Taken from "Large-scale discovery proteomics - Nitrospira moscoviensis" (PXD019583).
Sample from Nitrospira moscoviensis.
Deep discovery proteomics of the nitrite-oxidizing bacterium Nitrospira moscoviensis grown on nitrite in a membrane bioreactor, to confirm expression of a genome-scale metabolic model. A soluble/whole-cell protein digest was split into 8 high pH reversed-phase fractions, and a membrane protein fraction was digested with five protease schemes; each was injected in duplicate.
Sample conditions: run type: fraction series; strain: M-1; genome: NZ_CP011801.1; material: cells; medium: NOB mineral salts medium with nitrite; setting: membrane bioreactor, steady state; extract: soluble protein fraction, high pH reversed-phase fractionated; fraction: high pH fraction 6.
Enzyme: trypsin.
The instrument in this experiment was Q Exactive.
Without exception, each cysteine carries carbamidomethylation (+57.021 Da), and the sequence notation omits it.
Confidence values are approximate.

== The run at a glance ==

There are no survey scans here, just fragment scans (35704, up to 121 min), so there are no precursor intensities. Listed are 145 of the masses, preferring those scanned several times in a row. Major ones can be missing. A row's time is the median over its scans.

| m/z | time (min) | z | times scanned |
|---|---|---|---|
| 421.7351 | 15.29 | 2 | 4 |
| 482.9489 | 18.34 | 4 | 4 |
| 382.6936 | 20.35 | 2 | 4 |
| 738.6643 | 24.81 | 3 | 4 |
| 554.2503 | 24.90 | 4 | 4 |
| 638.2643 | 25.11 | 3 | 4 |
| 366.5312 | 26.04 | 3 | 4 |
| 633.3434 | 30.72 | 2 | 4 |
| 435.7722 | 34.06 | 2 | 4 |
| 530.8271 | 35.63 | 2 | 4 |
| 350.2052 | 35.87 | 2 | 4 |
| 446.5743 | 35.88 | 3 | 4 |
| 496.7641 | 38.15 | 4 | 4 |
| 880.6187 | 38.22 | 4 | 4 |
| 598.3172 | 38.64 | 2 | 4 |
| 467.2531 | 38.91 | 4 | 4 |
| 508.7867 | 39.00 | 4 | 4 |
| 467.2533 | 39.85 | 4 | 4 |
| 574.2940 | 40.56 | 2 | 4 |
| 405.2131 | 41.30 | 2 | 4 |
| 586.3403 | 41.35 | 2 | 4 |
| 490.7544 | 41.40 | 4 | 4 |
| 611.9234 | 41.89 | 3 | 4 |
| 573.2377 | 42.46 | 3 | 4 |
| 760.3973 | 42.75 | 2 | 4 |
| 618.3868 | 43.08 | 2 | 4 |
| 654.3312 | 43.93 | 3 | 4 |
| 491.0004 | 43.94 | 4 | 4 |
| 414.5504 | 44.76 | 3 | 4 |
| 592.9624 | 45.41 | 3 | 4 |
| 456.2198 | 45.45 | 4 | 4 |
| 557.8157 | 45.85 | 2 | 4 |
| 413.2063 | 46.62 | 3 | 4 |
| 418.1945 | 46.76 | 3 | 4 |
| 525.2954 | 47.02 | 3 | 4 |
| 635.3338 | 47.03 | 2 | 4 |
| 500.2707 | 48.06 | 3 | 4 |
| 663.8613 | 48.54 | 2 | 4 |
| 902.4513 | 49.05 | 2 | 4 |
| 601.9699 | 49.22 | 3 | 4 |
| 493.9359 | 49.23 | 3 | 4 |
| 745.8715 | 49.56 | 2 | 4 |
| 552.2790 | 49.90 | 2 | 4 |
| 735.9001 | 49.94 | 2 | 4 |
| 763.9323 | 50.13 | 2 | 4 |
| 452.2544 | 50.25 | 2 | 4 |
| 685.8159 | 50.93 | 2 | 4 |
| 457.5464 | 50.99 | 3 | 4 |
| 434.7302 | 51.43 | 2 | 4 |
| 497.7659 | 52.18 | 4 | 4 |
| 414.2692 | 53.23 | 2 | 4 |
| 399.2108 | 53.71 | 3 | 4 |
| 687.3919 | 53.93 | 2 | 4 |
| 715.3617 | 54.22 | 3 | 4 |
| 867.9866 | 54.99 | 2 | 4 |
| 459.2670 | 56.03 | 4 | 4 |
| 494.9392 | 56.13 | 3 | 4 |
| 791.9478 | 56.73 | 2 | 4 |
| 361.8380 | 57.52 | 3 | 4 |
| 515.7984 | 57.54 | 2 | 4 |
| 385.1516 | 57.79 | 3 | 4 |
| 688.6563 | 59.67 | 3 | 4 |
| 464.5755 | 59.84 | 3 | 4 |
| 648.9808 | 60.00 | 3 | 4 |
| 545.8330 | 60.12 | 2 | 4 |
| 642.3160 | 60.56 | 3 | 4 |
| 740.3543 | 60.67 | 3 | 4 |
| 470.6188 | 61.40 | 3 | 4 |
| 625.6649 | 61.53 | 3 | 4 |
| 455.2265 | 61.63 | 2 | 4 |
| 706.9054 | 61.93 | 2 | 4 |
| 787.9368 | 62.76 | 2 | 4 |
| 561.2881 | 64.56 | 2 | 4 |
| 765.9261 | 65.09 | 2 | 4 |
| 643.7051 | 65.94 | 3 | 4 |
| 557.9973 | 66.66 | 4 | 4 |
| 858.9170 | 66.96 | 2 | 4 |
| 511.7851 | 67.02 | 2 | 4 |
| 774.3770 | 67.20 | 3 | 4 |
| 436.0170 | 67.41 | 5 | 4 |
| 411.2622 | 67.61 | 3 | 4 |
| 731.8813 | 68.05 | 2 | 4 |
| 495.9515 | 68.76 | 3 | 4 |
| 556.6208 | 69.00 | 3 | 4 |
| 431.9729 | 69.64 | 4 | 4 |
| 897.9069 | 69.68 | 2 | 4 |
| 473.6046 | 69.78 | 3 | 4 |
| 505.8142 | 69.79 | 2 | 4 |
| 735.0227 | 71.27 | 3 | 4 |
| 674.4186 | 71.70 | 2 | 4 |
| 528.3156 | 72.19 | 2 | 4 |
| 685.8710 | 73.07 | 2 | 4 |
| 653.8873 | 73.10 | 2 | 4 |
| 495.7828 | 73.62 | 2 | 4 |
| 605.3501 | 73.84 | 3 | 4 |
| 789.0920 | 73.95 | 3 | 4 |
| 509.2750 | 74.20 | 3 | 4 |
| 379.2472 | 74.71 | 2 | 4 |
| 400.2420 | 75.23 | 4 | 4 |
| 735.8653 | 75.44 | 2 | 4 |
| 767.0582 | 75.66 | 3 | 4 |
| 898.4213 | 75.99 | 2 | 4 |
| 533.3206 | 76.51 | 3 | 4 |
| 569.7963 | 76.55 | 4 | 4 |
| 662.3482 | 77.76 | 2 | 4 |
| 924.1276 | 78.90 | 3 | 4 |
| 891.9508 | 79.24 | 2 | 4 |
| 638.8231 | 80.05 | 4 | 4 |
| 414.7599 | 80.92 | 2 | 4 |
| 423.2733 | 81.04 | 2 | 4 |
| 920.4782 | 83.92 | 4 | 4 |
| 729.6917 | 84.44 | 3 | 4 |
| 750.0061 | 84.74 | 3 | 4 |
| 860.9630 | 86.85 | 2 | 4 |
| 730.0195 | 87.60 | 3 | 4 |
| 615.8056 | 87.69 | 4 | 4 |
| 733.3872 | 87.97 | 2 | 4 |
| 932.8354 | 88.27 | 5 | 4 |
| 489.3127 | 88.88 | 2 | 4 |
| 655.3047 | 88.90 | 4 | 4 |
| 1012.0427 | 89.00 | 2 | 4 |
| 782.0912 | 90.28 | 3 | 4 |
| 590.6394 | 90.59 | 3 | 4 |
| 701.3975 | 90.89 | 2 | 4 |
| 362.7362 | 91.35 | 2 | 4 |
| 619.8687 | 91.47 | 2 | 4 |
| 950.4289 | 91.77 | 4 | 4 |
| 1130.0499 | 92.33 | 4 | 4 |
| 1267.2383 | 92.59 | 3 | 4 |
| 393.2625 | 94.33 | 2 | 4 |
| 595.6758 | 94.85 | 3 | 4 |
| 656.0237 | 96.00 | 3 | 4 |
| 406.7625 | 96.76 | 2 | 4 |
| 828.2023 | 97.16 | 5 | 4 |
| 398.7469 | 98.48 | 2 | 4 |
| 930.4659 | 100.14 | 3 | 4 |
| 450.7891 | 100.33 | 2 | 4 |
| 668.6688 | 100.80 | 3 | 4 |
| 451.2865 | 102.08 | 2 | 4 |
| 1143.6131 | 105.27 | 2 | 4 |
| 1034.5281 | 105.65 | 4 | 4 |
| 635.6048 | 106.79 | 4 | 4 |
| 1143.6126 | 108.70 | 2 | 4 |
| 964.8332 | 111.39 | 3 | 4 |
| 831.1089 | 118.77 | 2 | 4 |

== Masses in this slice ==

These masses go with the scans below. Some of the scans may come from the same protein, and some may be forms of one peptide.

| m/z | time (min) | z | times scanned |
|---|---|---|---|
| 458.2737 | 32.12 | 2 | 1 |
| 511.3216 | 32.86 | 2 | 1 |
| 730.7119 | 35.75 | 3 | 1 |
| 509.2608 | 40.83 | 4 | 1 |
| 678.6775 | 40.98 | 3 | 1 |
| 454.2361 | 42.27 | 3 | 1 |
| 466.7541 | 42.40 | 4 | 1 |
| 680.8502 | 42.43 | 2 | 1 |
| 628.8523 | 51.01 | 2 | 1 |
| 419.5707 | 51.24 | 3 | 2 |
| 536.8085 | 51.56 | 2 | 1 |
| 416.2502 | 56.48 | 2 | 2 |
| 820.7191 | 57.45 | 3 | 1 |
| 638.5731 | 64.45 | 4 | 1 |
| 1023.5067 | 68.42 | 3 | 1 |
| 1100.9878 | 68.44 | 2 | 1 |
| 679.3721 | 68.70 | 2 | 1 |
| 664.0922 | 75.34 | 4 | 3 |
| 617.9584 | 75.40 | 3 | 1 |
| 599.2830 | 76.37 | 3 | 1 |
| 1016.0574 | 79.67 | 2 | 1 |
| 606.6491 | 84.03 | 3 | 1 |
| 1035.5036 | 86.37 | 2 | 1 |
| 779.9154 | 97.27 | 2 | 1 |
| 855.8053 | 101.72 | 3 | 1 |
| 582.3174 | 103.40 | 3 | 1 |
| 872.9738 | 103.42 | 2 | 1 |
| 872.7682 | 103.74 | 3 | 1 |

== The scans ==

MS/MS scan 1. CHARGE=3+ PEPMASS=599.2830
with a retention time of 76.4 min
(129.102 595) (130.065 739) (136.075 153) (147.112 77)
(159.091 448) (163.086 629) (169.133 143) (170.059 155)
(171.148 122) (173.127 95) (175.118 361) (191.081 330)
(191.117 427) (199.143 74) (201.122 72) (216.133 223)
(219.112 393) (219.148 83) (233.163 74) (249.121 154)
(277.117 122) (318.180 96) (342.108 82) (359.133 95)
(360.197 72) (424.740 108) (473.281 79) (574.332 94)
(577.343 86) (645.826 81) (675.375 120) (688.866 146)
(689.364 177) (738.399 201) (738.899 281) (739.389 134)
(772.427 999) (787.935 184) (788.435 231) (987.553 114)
Peak identities: no assignments
Possible identities: no reliable match

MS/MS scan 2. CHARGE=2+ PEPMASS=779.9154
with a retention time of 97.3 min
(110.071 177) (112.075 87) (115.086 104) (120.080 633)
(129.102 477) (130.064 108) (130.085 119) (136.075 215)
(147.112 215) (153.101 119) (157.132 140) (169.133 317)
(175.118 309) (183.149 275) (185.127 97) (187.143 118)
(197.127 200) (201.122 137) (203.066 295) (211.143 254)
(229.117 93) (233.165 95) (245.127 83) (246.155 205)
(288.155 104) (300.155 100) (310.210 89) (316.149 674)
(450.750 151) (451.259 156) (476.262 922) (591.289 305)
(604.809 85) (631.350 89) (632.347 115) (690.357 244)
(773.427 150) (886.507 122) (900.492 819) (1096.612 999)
Peak identities: imm. F at 120.080, internal PV-CO at 169.133, y1 at 175.118, internal PI-CO at 183.149, internal PV at 197.127, internal DL-CO at 201.122, b2 at 203.066, internal PI at 211.143, internal DL at 229.117, internal FP at 245.127, a3 at 288.155, internal VPI at 310.210, b3 at 316.149, y8 2+ at 450.750, y4 at 476.262, y5 at 591.289, y6 at 690.357, y8 at 900.492, y10 at 1096.612
Possible identities:
1. SDLFPVPIVN[+0.9840]GMLR | 0.99
Protein: Putative Acyltransferase (NITMOv2_0358, A0A0K2G7E9)

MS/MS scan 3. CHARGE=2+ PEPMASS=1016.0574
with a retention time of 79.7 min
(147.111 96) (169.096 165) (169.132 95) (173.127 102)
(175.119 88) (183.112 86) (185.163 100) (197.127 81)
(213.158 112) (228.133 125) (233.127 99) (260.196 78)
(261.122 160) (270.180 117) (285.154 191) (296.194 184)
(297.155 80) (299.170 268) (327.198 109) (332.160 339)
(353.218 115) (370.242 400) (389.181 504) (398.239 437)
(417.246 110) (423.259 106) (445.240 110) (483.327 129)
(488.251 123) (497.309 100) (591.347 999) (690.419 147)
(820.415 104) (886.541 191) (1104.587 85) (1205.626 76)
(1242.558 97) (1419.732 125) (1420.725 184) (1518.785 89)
Peak identities: y1 at 147.111, internal GIG at 228.133, y2 at 260.196, internal IGV at 270.180, internal PVV at 296.194, b4 at 299.170, internal PAY at 332.160, a5 at 370.242, b5 at 398.239, y3 at 423.259, y5 at 591.347, y6 at 690.419, y8 at 886.541, y13 at 1419.732, y13 iso1 at 1420.725, y14 at 1518.785
Possible identities:
1. AGIGVIVSQTGCPVVPAYIK isolated at M+2 | 0.99
Protein: Putative Acyltransferase (NITMOv2_0358, A0A0K2G7E9)

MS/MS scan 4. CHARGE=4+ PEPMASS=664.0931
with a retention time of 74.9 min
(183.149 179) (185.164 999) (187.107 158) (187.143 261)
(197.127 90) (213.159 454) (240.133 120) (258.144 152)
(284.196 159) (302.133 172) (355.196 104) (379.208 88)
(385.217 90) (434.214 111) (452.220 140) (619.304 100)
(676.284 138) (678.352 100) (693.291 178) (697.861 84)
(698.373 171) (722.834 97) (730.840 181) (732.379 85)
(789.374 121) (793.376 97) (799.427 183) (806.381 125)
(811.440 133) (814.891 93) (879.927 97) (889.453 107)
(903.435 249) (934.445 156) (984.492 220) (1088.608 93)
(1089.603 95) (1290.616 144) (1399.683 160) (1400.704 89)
Peak identities: y3 at 385.217, y6 at 698.373, b13 2+ at 730.840, y7 at 799.427, b15 2+ at 814.891
Possible identities:
1. ADSPHSIKYEFANPALLTEALTHK | 0.60
Protein: Ribonuclease 3 (rnc, A0A0K2G815), if the peptide is right

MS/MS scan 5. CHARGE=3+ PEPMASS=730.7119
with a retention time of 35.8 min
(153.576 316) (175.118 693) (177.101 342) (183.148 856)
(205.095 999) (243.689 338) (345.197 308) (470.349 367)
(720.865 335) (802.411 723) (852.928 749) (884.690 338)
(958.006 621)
Peak identities: y1 at 175.118, a2 at 177.101, b2 at 205.095, y14 2+ at 802.411, y15 2+ at 852.928, y17 2+ at 958.006
Possible identities:
1. FGAPLTFQTGGHKETVESKR | 0.90
Protein: Putative Acyltransferase (NITMOv2_0358, A0A0K2G7E9)

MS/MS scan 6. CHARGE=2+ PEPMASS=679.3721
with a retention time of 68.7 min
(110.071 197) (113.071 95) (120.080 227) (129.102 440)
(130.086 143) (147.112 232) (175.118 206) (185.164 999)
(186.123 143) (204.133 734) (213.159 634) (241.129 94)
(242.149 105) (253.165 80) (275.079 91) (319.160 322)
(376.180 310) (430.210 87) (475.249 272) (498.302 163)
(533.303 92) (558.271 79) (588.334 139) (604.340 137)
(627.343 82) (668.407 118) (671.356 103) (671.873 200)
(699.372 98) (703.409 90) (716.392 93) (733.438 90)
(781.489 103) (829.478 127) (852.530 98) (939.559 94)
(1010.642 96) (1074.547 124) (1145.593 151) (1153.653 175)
Peak identities: no assignments
Possible identities: not identified
A peptide near this m/z would explain some peaks: LRLDGLIASVDGK (2+), giving y1 at 147.112, y2 at 204.133, y3 at 319.160, b4 at 498.302, b6 at 668.407, b7 at 781.489, b8 at 852.530, b9 at 939.559, b11 at 1153.653

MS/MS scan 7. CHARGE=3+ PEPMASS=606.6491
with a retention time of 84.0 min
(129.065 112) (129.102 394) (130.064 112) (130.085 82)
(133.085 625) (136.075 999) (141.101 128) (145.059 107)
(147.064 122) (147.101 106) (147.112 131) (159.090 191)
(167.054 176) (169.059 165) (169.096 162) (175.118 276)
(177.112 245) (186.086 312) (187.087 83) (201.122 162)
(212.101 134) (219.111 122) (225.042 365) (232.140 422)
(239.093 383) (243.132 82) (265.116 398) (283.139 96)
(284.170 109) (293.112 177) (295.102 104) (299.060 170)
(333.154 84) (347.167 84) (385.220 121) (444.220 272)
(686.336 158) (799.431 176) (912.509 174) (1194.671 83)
Peak identities: y1-H2O at 129.102, y1-NH3 at 130.085, imm. Y at 136.075, y1 at 147.112, a2 at 265.116, internal ANP at 283.139, y2 at 284.170, b2 at 293.112, internal FAN at 333.154, y3 at 385.220, y7 at 799.431, y8 at 912.509
Possible identities:
1. YEFANPALLTEALTHK | 0.90
Protein: Ribonuclease 3 (rnc, A0A0K2G815)

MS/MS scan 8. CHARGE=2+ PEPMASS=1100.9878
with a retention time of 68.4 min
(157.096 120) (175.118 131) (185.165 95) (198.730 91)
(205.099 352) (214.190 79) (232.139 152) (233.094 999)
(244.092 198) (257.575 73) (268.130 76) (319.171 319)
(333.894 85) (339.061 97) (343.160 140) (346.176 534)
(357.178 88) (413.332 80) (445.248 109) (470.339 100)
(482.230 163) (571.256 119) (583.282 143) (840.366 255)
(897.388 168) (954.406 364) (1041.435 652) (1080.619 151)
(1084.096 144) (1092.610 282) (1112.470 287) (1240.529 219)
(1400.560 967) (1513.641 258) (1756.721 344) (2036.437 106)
Peak identities: y1 at 175.118, a2 at 205.099, y2 at 232.139, b2 at 233.094, internal DQ at 244.092, y3 at 319.171, internal VDQ at 343.160, b3 at 346.176, internal DQI at 357.178, b4 at 445.248, y4 at 482.230, y5 at 583.282, y7 at 840.366, y8 at 897.388, y9 at 954.406, y10 at 1041.435, y11 at 1112.470, y12 at 1240.529, y13 at 1400.560, y14 at 1513.641, y16 at 1756.721
Possible identities:
1. TMLVDQICQASGGPCTYSGR | 0.99
Protein: Hemoglobin-like protein HbN (Modular protein) (Modular protein) (NITMOv2_4131, A0A0K2GHS1) (or a close relative)

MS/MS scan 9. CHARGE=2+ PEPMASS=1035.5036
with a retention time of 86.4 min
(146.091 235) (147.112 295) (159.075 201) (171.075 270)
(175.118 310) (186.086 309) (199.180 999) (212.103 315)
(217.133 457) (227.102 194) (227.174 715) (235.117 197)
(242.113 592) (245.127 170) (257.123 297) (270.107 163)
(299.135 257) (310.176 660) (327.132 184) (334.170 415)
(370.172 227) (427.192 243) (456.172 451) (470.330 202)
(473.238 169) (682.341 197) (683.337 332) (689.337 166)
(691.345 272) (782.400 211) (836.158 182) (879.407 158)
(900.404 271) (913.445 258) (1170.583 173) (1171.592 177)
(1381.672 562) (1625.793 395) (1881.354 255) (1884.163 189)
Peak identities: y1 at 147.112, internal SA at 159.075, b2-H2O at 171.075, internal GQ at 186.086, internal PN at 212.103, internal PF-CO at 217.133, b3-H2O at 242.113, internal PF at 245.127, internal AGQ at 257.123, b4-H2O at 299.135, y2 at 310.176, internal PNGT at 370.172, b5-H2O at 427.192, internal VMEI at 473.238, y12-H2O 2+ at 682.341, y5 at 683.337, y12 2+ at 691.345, y6 at 782.400, b9 at 900.404, y7 at 913.445, y10 at 1170.583, y10 iso1 at 1171.592, y12 at 1381.672, y14 at 1625.793
Possible identities:
1. TSAGQPFPNGTVMVMEIYK | 0.90
Protein: Hemoglobin-like protein HbN (Modular protein) (Modular protein) (NITMOv2_4131, A0A0K2GHS1) (or a close relative)

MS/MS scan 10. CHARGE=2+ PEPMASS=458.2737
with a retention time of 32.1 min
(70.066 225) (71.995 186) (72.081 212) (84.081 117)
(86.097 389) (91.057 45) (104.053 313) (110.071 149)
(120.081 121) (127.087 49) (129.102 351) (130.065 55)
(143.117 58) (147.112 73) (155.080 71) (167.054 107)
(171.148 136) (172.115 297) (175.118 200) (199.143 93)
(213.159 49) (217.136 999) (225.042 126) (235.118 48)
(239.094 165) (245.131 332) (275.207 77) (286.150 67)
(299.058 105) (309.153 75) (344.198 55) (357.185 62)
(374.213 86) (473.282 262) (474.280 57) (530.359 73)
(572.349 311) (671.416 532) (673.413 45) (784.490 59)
Peak identities: imm. V at 72.081, imm. L/I at 86.097, imm. M at 104.053, internal VV-CO at 171.148, y1 at 175.118, internal VV at 199.143, internal IV at 213.159, a2 at 217.136, b2 at 245.131, y2-NH3 at 286.150, b3 at 344.198, y3-NH3 at 357.185, y3 at 374.213, y4 at 473.282, y5 at 572.349, y6 at 671.416
Possible identities:
1. MIVVVAQR | 0.99
Protein: Lon protease (lon, A0A0K2GCP9)

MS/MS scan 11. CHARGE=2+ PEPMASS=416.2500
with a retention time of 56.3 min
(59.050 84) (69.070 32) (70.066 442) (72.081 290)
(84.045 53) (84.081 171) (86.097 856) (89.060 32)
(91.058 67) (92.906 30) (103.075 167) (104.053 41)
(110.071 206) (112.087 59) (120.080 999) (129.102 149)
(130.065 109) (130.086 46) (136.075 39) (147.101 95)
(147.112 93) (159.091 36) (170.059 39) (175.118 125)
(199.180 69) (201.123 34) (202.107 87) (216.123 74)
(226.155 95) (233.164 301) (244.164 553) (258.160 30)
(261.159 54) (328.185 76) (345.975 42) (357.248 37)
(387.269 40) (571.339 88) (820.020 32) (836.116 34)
Peak identities: imm. P at 70.066, imm. V at 72.081, imm. K-NH3 at 84.081, imm. L/I at 86.097, imm. F at 120.080, y1-H2O at 129.102, y1-NH3 at 130.086, y1 at 147.112, y2-H2O at 226.155, a2 at 233.164, y2 at 244.164, b2 at 261.159, internal LVD at 328.185, y3 at 357.248, y5 at 571.339
Possible identities:
1. FLVDIPK | 0.95
Protein: Hemoglobin-like protein HbN (Modular protein) (Modular protein) (NITMOv2_4131, A0A0K2GHS1) (or a close relative)

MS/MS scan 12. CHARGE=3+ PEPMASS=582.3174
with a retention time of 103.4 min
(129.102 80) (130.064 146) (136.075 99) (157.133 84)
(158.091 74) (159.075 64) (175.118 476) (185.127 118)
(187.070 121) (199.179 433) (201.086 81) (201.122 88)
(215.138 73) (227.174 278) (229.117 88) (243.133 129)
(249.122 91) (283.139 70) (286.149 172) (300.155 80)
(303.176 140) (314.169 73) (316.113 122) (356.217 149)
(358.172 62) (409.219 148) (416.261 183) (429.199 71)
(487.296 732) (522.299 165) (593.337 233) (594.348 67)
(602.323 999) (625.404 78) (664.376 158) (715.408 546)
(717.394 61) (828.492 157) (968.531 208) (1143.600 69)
Peak identities: internal AL-CO at 157.133, y1-NH3 at 158.091, internal DA-CO at 159.075, y1 at 175.118, internal AL at 185.127, internal DA at 187.070, a2 at 199.179, internal AE at 201.086, internal ID-CO at 201.122, internal LE-CO at 215.138, b2 at 227.174, internal ID at 229.117, internal LE at 243.133, y2-NH3 at 286.149, internal IDA at 300.155, y2 at 303.176, internal AEI at 314.169, internal DAE at 316.113, b3 at 356.217, y3 at 416.261, internal DAEI at 429.199, y4 at 487.296, y5 at 602.323, y6 at 715.408, y7 at 828.492, y10 at 1143.600
Possible identities:
1. LLEFVDAEIIDALQR | 0.99
Protein: Soluble pyridine nucleotide transhydrogenase (sthA, A0A0K2G993)
Likely also present: KGVVQILDDLAALAYR (3+), giving y3 at 409.219, y4 at 522.299, y5 at 593.337, b6 at 625.404, y6 at 664.376

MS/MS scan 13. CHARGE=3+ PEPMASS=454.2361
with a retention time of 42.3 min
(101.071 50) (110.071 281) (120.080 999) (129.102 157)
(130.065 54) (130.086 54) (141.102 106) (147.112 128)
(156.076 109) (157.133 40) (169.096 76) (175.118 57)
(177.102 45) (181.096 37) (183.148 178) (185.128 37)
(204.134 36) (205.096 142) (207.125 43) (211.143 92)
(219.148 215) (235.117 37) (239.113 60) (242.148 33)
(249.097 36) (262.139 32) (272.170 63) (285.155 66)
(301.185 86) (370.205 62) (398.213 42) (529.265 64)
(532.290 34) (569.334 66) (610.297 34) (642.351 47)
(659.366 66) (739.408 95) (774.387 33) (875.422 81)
Peak identities: imm. Q at 101.071, imm. H at 110.071, imm. F at 120.080, y1-H2O at 129.102, y1-NH3 at 130.086, internal AP-CO at 141.102, y1 at 147.112, internal AP at 169.096, a2 at 177.102, internal PL-CO at 183.148, b2 at 205.096, internal PL at 211.143, y4 at 398.213, y6-NH3 at 610.297, y7 at 774.387, y8 at 875.422
Possible identities:
1. FGAPLTFQTGGHK | 0.90
Protein: Putative Acyltransferase (NITMOv2_0358, A0A0K2G7E9)

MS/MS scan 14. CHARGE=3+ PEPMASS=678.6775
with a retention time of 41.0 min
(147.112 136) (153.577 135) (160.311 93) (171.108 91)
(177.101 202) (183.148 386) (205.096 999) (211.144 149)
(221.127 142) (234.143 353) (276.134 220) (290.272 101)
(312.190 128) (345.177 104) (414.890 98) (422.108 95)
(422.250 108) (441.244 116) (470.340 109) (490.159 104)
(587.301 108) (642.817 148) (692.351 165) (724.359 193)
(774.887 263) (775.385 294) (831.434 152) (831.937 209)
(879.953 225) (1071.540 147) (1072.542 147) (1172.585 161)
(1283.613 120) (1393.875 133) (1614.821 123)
Compared with scan 5, the neutral mass is about 156.10 Da lighter. The peaks in common include that scan's b2. Moved by the same mass, divided by the ion's charge: scan 5's y14 2+ to 724.359 (y13 2+ here), y15 2+ to 774.887 (y14 2+ here), y17 2+ to 879.953 (y16 2+ here).
Peak identities: y1 at 147.112, a2 at 177.101, internal PL-CO at 183.148, b2 at 205.096, internal PL at 211.144, y2 at 234.143, b3 at 276.134, internal PLT at 312.190, y3-H2O at 345.177, y6 at 692.351, y13 2+ at 724.359, y14 2+ at 774.887, y14 2+ iso1 at 775.385, y15 2+ at 831.434, y15 2+ iso1 at 831.937, y16 2+ at 879.953, y10 at 1071.540, y10 iso1 at 1072.542, y11 at 1172.585, y12-NH3 at 1283.613
Possible identities:
1. FGAPLTFQTGGHKETVESK | 0.99
Protein: Putative Acyltransferase (NITMOv2_0358, A0A0K2G7E9)

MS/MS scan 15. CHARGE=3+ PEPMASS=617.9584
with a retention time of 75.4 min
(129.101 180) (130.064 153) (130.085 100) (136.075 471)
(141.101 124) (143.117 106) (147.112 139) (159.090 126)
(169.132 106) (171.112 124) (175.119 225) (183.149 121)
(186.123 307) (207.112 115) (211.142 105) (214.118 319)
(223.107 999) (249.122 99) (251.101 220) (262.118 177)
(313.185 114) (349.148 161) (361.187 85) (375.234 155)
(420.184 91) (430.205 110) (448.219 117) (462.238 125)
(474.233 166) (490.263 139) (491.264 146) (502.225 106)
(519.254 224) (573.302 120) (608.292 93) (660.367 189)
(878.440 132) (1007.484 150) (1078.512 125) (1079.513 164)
Peak identities: imm. Y at 136.075, internal GL-CO at 143.117, imm. W at 159.090, internal GL at 171.112, y1 at 175.119, a2 at 223.107, b2 at 251.101, y3 at 375.234, y4 at 490.263, y11 2+ at 608.292, y6 at 660.367, y8 at 878.440, y9 at 1007.484, y10 at 1078.512, y10 iso1 at 1079.513
Possible identities:
1. SYLWSHAESMGLDISR | 0.99
Protein: Lon protease (lon, A0A0K2GCP9)

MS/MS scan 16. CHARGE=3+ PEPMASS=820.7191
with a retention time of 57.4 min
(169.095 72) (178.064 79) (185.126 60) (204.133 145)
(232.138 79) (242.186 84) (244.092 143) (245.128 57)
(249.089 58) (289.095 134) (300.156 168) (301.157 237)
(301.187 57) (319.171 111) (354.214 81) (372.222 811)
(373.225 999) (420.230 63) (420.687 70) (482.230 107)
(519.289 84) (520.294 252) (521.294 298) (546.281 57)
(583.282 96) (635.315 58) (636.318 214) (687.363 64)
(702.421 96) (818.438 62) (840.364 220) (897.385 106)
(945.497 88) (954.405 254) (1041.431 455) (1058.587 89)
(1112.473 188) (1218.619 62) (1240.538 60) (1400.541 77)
Peak identities: y2 at 232.138, b2 at 242.186, internal DQ at 244.092, internal TM[+15.9949] at 249.089, internal CQ at 289.095, y3-H2O at 301.157, y3 at 319.171, y7 2+ at 420.687, y4 at 482.230, y5 at 583.282, b6 at 702.421, y7 at 840.364, y8 at 897.385, b8 at 945.497, y9 at 954.405, y10 at 1041.431, b9 at 1058.587, y11 at 1112.473, b10 at 1218.619, y12 at 1240.538, y13 at 1400.541
Possible identities:
1. LKTM[+15.9949]LVDQICQASGGPCTYSGR isolated at M+2 | 0.99
Protein: Hemoglobin-like protein HbN (Modular protein) (Modular protein) (NITMOv2_4131, A0A0K2GHS1) (or a close relative)

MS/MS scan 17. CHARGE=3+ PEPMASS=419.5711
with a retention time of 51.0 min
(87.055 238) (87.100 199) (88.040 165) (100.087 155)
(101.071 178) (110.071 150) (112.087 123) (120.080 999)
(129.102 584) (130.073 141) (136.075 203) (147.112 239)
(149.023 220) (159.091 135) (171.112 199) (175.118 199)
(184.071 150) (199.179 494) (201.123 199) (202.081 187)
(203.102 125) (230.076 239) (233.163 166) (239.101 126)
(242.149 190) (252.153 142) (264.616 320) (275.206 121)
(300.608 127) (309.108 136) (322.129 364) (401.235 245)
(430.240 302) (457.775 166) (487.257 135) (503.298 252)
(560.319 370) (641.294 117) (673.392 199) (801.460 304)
Peak identities: a1 at 87.055, imm. D at 88.040, y1-H2O at 129.102, y1 at 147.112, a2 at 202.081, b2 at 230.076, internal LGA at 242.149, y4 2+ at 252.153, y2 at 275.206, y8 2+ at 401.235, y9 2+ at 457.775, y4 at 503.298, y5 at 560.319, y8 at 801.460
Possible identities:
1. NDLLGALGPMKK | 0.99
Protein: Hemoglobin-like protein HbN (Modular protein) (Modular protein) (NITMOv2_4131, A0A0K2GHS1) (or a close relative)

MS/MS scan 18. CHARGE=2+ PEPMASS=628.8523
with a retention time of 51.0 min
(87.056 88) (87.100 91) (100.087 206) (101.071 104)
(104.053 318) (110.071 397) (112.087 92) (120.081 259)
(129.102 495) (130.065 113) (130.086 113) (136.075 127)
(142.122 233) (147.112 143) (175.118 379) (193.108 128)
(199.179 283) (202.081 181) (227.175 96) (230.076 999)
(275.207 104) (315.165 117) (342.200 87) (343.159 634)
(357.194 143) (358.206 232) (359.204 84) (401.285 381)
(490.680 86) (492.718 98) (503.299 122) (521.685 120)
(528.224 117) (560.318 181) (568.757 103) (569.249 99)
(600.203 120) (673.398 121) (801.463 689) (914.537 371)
The same neutral mass as scan 17, in a different charge state and at about the same time. Shared peaks include that scan's b2, y1, y2, y4, y5 and y8.
Peak identities: a1 at 87.056, imm. M at 104.053, y1-H2O at 129.102, y1-NH3 at 130.086, y1 at 147.112, internal LL-CO at 199.179, a2 at 202.081, internal LL at 227.175, b2 at 230.076, y2 at 275.207, a3 at 315.165, internal DLL at 342.200, b3 at 343.159, internal PMK at 357.194, y4 at 503.299, y5 at 560.318, y6 at 673.398, y8 at 801.463, y9 at 914.537
Possible identities:
1. NDLLGALGPMKK | 0.99
Protein: Hemoglobin-like protein HbN (Modular protein) (Modular protein) (NITMOv2_4131, A0A0K2GHS1) (or a close relative)

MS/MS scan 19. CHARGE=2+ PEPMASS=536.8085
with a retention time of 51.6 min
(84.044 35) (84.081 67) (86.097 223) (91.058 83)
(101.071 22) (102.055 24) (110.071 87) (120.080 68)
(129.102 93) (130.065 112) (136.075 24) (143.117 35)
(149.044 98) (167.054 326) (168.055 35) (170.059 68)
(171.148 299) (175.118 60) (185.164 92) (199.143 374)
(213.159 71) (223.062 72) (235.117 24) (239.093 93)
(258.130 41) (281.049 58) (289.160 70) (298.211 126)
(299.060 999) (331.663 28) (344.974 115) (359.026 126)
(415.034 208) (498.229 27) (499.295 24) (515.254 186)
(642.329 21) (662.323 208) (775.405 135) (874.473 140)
Peak identities: imm. E-H2O at 84.044, imm. L/I at 86.097, imm. E at 102.055, imm. F at 120.080, a2 at 171.148, y1 at 175.118, b2 at 199.143, y5 2+ at 258.130, y3 at 289.160, b3 at 298.211, y6 2+ at 331.663, y5-NH3 at 498.229, y5 at 515.254, y6 at 662.323, y7 at 775.405, y8 at 874.473
Possible identities:
1. VVVIFPEGGR | 0.99
Protein: Putative Acyltransferase (NITMOv2_0358, A0A0K2G7E9)

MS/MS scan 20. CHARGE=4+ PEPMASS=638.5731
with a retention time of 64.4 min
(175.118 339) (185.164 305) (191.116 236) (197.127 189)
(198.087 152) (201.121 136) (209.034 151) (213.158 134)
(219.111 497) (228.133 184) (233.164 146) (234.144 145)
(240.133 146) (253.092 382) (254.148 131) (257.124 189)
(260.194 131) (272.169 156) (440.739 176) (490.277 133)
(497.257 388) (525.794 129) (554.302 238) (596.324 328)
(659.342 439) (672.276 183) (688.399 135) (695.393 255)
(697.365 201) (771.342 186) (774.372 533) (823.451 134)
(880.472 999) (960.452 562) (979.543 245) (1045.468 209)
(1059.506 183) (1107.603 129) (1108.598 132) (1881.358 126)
Peak identities: y1 at 175.118, internal TV at 201.121, internal VAG at 228.133, b3 at 257.124, y10 2+ at 440.739, y11 2+ at 490.277, y5 at 497.257, y12 2+ at 525.794, y13 2+ at 554.302, y6 at 596.324, b8-H2O at 672.276, y7 at 695.393, y17 2+ at 697.365, b9-H2O at 771.342, y9 at 823.451, y10 at 880.472, y11 at 979.543, b13 at 1045.468, y13 at 1107.603, y13 iso1 at 1108.598
Possible identities:
1. AGQM[+15.9949]AGGTVAGGAIGSAAGAVGGAVVGHAGR | 0.90
Protein: Glycine-zipper-containing OmpA-like membrane domain-containing protein (NITMOv2_2440, A0A0K2GD29)

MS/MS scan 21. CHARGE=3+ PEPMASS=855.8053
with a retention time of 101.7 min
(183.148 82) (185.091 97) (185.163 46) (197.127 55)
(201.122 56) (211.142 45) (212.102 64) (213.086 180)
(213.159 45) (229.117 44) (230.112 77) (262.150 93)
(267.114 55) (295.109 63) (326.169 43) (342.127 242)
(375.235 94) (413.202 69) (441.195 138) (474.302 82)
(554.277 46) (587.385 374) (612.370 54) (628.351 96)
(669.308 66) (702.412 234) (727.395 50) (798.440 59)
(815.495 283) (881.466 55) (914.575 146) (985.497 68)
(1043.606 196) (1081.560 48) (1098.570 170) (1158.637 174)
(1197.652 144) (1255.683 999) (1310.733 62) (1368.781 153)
Peak identities: internal LP-CO at 183.148, internal PD-CO at 185.091, internal VL-CO at 185.163, internal IS at 201.122, internal LP at 211.142, internal TQ-H2O at 212.102, internal PD at 213.086, internal VL at 213.159, internal LD at 229.117, internal TQ at 230.112, y2 at 262.150, internal LPD at 326.169, internal PDE at 342.127, y3 at 375.235, internal PDEV at 441.195, y4 at 474.302, internal PDEVL at 554.277, y5 at 587.385, b6 at 612.370, y11 2+ at 628.351, internal PDEVLD at 669.308, y6 at 702.412, b7 at 727.395, b8 at 798.440, y7 at 815.495, b9-H2O at 881.466, y8 at 914.575, y9 at 1043.606, b11-NH3 at 1081.560, b11 at 1098.570, y10 at 1158.637, b12 at 1197.652, y11 at 1255.683, b13 at 1310.733, y12 at 1368.781
Possible identities:
1. LKEAGLDATQAVLPDEVLDLVISR | 0.99
Protein: Lon protease (lon, A0A0K2GCP9)

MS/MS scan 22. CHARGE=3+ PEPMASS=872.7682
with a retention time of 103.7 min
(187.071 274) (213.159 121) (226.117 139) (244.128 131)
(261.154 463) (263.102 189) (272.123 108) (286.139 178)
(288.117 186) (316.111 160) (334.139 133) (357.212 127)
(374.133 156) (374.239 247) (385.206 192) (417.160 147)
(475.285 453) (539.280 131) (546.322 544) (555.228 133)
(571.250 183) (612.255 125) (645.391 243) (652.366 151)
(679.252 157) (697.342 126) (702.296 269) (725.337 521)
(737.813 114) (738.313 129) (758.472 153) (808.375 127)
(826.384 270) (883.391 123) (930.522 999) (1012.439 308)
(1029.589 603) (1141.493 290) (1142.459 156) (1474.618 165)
Peak identities: internal GE at 187.071, internal LV at 213.159, y2-NH3 at 244.128, y2 at 261.154, internal FD at 263.102, internal VGD at 272.123, internal GDL at 286.139, internal TGE at 288.117, internal GEE at 316.111, internal FDA at 334.139, y3-NH3 at 357.212, y3 at 374.239, internal LVGD at 385.206, internal TGEE at 417.160, y4 at 475.285, y5 at 546.322, b6 at 555.228, b12 2+ at 571.250, b7 at 612.255, y6 at 645.391, a8 at 697.342, b14 2+ at 702.296, b8 at 725.337, b15 2+ at 737.813, b15 2+ iso1 at 738.313, y7 at 758.472, b9-H2O at 808.375, b9 at 826.384, y9 at 930.522, b11 at 1012.439, y10 at 1029.589, b12 at 1141.493, b15 at 1474.618
Possible identities:
1. AAHAGM[+15.9949]GITGEEFDALVGDLVATLNK | 0.99
Protein: Hemoglobin-like protein HbN (Modular protein) (Modular protein) (NITMOv2_4131, A0A0K2GHS1) (or a close relative)

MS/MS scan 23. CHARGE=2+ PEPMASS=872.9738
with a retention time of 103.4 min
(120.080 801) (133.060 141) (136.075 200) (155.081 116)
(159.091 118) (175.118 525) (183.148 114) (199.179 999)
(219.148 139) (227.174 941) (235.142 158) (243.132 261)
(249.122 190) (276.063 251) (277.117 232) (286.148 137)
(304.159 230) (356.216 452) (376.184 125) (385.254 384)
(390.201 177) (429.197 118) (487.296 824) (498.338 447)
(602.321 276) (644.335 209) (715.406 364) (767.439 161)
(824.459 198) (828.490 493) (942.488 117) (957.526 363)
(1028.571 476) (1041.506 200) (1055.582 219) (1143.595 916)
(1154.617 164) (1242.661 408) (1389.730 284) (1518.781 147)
The same neutral mass as scan 12, in a different charge state and at about the same time. Recurring here: scan 12's b2, b3, y1, y4, y5, y6, y7 and y10.
Peak identities: imm. F at 120.080, y1 at 175.118, a2 at 199.179, b2 at 227.174, internal LE at 243.132, internal EF-CO at 249.122, internal EF at 277.117, y2-NH3 at 286.148, b3 at 356.216, internal EFV at 376.184, internal LEF at 390.201, internal DAEI at 429.197, y4 at 487.296, y5 at 602.321, y6 at 715.406, y7 at 828.490, y8 at 957.526, y9 at 1028.571, y10 at 1143.595, y11 at 1242.661, y12 at 1389.730, y13 at 1518.781
Possible identities:
1. LLEFVDAEIIDALQR | 0.99
Protein: Soluble pyridine nucleotide transhydrogenase (sthA, A0A0K2G993)

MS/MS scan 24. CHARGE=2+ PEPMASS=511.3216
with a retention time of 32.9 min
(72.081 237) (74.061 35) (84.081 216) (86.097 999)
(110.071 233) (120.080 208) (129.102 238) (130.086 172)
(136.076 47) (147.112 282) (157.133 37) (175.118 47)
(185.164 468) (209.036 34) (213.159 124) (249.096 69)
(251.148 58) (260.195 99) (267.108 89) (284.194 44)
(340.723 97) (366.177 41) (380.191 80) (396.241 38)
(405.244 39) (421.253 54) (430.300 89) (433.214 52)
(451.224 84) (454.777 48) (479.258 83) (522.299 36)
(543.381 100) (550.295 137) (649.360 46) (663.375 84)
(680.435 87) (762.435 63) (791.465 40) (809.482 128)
Peak identities: imm. V at 72.081, imm. K-NH3 at 84.081, imm. L/I at 86.097, imm. H at 110.071, y1-H2O at 129.102, y1-NH3 at 130.086, y1 at 147.112, a2 at 185.164, b2 at 213.159, internal EH-H2O at 249.096, internal HL at 251.148, y2 at 260.195, internal EH at 267.108, internal LAV at 284.194, y6 2+ at 340.723, internal VEH at 366.177, internal EHL at 380.191, y7-H2O 2+ at 396.241, y7 2+ at 405.244, internal HLAV at 421.253, y4 at 430.300, internal EHLA at 451.224, y8 2+ at 454.777, b4 at 479.258, y5 at 543.381, b6 at 663.375, y6 at 680.435, b7 at 762.435, y7-H2O at 791.465, y7 at 809.482
Possible identities:
1. IVEHLAVLK | 0.99
Protein: Lon protease (lon, A0A0K2GCP9)

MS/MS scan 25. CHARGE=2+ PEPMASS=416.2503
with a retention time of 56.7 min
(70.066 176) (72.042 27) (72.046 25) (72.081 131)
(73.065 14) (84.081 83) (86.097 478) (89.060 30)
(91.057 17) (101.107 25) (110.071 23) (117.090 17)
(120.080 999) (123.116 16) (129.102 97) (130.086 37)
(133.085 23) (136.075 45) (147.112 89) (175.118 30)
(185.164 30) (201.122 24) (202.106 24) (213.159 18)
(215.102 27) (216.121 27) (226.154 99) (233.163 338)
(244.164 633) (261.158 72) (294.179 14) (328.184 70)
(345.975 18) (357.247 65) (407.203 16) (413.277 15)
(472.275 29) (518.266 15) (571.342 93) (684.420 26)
The same precursor as scan 11 and at about the same time. The peaks in common include that scan's b2, y1, y2, y3 and y5.
Peak identities: imm. P at 70.066, imm. V at 72.081, imm. K-NH3 at 84.081, imm. L/I at 86.097, imm. K at 101.107, imm. F at 120.080, y1-H2O at 129.102, y1-NH3 at 130.086, y1 at 147.112, internal LV-CO at 185.164, internal LV at 213.159, internal VD at 215.102, y2-H2O at 226.154, a2 at 233.163, y2 at 244.164, b2 at 261.158, internal LVD at 328.184, y3 at 357.247, y4 at 472.275, y5 at 571.342, y6 at 684.420
Possible identities:
1. FLVDIPK | 0.99
Protein: Hemoglobin-like protein HbN (Modular protein) (Modular protein) (NITMOv2_4131, A0A0K2GHS1) (or a close relative)

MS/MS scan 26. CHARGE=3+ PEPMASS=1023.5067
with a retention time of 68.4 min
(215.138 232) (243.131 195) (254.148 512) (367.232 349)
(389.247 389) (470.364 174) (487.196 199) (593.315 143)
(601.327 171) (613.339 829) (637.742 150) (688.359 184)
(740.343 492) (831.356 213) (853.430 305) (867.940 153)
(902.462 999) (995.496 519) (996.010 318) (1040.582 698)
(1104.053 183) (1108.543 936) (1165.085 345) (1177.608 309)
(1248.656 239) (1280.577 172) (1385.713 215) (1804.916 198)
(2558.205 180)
Peak identities: a2 at 215.138, b2 at 243.131, internal PGV at 254.148, internal PGVL at 367.232, y3 at 389.247, b4 at 487.196, y5 at 601.327, y6 at 688.359, b7 at 740.343, b8 at 853.430, y17 2+ at 902.462, y18 2+ at 995.496, y20 2+ at 1108.543, y21 2+ at 1165.085, y11 at 1177.608, y12 at 1248.656, y13 at 1385.713
Possible identities:
1. LEEDPGVLPEWPPSHHAHPAAISPDTLR | 0.90
Protein: Lipoprotein (NITMOv2_1474, A0A0K2GAC5)

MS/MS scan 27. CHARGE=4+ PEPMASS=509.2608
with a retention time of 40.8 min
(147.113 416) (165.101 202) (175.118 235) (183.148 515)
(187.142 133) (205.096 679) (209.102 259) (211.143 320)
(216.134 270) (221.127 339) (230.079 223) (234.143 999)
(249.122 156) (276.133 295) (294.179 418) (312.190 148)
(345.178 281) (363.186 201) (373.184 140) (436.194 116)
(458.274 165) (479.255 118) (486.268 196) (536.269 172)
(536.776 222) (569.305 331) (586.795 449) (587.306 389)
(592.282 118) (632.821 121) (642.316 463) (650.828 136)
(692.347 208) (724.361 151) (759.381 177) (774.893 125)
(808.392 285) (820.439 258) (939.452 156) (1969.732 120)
Same neutral mass as scan 14, at another charge and at about the same time. The peaks in common include scan 14's b2, b3, y1, y2, y6, y13 2+ and y14 2+.
Peak identities: y1 at 147.113, internal PL-CO at 183.148, b2 at 205.096, internal PL at 211.143, y2-H2O at 216.134, internal TF-CO at 221.127, y2 at 234.143, internal TF at 249.122, b3 at 276.133, internal PLT-H2O at 294.179, internal PLT at 312.190, y3-H2O at 345.178, y3 at 363.186, b4 at 373.184, a5 at 458.274, y8 2+ at 479.255, b5 at 486.268, y10 2+ at 536.269, b6-H2O at 569.305, y11 2+ at 586.795, y12-NH3 2+ at 642.316, y12 2+ at 650.828, y6 at 692.347, y13 2+ at 724.361, y14 2+ at 774.893, y7 at 820.439
Possible identities:
1. FGAPLTFQTGGHKETVESK | 0.99
Protein: Putative Acyltransferase (NITMOv2_0358, A0A0K2G7E9)

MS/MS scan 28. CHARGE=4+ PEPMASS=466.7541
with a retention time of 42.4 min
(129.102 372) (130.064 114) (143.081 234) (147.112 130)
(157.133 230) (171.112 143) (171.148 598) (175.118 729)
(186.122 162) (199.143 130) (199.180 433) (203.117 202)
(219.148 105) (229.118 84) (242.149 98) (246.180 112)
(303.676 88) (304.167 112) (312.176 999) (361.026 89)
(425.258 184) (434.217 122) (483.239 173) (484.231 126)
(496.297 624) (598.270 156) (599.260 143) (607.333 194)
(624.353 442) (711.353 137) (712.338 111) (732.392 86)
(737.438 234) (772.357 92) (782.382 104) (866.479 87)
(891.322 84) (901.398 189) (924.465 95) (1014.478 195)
Peak identities: y1 at 175.118, a2 at 199.180, internal LD at 229.118, internal LQ at 242.149, y5-NH3 2+ at 304.167, y2 at 312.176, y3 at 425.258, y4 at 496.297, y5-NH3 at 607.333, y5 at 624.353, y6 at 737.438, y7 at 866.479
Possible identities:
1. LLDRPTGSGTELQALHR | 0.90
Protein: Lon protease (lon, A0A0K2GCP9)

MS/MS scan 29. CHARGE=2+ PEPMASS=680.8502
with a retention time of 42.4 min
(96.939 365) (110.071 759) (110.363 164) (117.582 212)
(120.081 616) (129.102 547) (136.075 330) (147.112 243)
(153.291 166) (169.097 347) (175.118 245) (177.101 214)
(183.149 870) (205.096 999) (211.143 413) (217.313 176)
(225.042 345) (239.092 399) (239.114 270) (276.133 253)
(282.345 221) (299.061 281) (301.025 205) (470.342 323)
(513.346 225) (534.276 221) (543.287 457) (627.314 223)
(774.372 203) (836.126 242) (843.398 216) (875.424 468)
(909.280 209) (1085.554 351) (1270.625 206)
Same neutral mass as scan 13, at another charge and at about the same time. The peaks in common include that scan's b2, y1, y7 and y8.
Peak identities: imm. H at 110.071, imm. F at 120.081, y1-H2O at 129.102, y1 at 147.112, internal AP at 169.097, a2 at 177.101, internal PL-CO at 183.149, b2 at 205.096, internal PL at 211.143, b3 at 276.133, y10-H2O 2+ at 534.276, y10 2+ at 543.287, y6 at 627.314, y7 at 774.372, y8 at 875.424, y10 at 1085.554
Possible identities:
1. FGAPLTFQTGGHK | 0.90
Protein: Putative Acyltransferase (NITMOv2_0358, A0A0K2G7E9)

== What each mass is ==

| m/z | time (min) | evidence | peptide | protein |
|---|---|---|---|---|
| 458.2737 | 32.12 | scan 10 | MIVVVAQR | lon |
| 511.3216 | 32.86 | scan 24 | IVEHLAVLK | lon |
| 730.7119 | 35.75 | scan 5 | FGAPLTFQTGGHKETVESKR | Putative Acyltransferase (A0A0K2G7E9) |
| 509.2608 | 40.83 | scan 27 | FGAPLTFQTGGHKETVESK | Putative Acyltransferase (A0A0K2G7E9) |
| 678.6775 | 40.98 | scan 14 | FGAPLTFQTGGHKETVESK | Putative Acyltransferase (A0A0K2G7E9) |
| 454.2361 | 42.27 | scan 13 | FGAPLTFQTGGHK | Putative Acyltransferase (A0A0K2G7E9) |
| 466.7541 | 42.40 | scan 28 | LLDRPTGSGTELQALHR | lon |
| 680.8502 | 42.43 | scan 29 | FGAPLTFQTGGHK | Putative Acyltransferase (A0A0K2G7E9) |
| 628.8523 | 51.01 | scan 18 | NDLLGALGPMKK | Hemoglobin-like protein HbN (Modular protein) (Modular protein) (A0A0K2GHS1) (or a close relative) |
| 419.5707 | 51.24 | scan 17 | NDLLGALGPMKK | Hemoglobin-like protein HbN (Modular protein) (Modular protein) (A0A0K2GHS1) (or a close relative) |
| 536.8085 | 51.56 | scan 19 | VVVIFPEGGR | Putative Acyltransferase (A0A0K2G7E9) |
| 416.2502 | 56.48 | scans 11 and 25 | FLVDIPK | Hemoglobin-like protein HbN (Modular protein) (Modular protein) (A0A0K2GHS1) (or a close relative) |
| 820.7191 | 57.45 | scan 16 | LKTM[+15.9949]LVDQICQASGGPCTYSGR isolated at M+2 | Hemoglobin-like protein HbN (Modular protein) (Modular protein) (A0A0K2GHS1) (or a close relative) |
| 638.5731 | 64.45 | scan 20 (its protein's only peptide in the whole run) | AGQM[+15.9949]AGGTVAGGAIGSAAGAVGGAVVGHAGR | Glycine-zipper-containing OmpA-like membrane domain-containing protein (A0A0K2GD29) (rests on one peptide) |
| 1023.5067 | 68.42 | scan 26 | LEEDPGVLPEWPPSHHAHPAAISPDTLR | Lipoprotein (A0A0K2GAC5) |
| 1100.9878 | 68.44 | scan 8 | TMLVDQICQASGGPCTYSGR | Hemoglobin-like protein HbN (Modular protein) (Modular protein) (A0A0K2GHS1) (or a close relative) |
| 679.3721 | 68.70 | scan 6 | unknown | - |
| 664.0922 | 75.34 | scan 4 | ADSPHSIKYEFANPALLTEALTHK (uncertain) | rnc, if the peptide is right |
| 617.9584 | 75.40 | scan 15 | SYLWSHAESMGLDISR | lon |
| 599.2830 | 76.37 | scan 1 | unknown | - |
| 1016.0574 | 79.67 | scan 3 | AGIGVIVSQTGCPVVPAYIK isolated at M+2 | Putative Acyltransferase (A0A0K2G7E9) |
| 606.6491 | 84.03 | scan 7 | YEFANPALLTEALTHK | rnc |
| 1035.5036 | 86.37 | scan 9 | TSAGQPFPNGTVMVMEIYK | Hemoglobin-like protein HbN (Modular protein) (Modular protein) (A0A0K2GHS1) (or a close relative) |
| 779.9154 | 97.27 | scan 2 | SDLFPVPIVN[+0.9840]GMLR | Putative Acyltransferase (A0A0K2G7E9) |
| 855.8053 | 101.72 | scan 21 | LKEAGLDATQAVLPDEVLDLVISR | lon |
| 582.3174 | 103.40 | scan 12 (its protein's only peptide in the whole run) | LLEFVDAEIIDALQR | sthA (rests on one peptide) |
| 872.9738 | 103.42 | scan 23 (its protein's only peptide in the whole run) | LLEFVDAEIIDALQR | sthA (rests on one peptide) |
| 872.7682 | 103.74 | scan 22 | AAHAGM[+15.9949]GITGEEFDALVGDLVATLNK | Hemoglobin-like protein HbN (Modular protein) (Modular protein) (A0A0K2GHS1) (or a close relative) |

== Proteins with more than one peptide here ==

- Scans 2, 3, 5, 13, 14, 19, 27 and 29: 6 peptides of Putative Acyltransferase (NITMOv2_0358, A0A0K2G7E9). These scans cover residues 64-77, 106-115, 126-145 and 167-186 of its 230 residues.
- Scans 8, 9, 11, 16, 17, 18, 22 and 25: 6 peptides of Hemoglobin-like protein HbN (Modular protein) (Modular protein) (NITMOv2_4131, A0A0K2GHS1). These scans cover residues 76-97, 101-126, 135-146, 173-179 and 197-215 of its 306 residues.
- Scans 10, 15, 21, 24 and 28: 5 peptides of Lon protease (lon, A0A0K2GCP9). These scans cover residues 49-56, 116-132, 335-343, 513-536 and 648-663 of its 794 residues.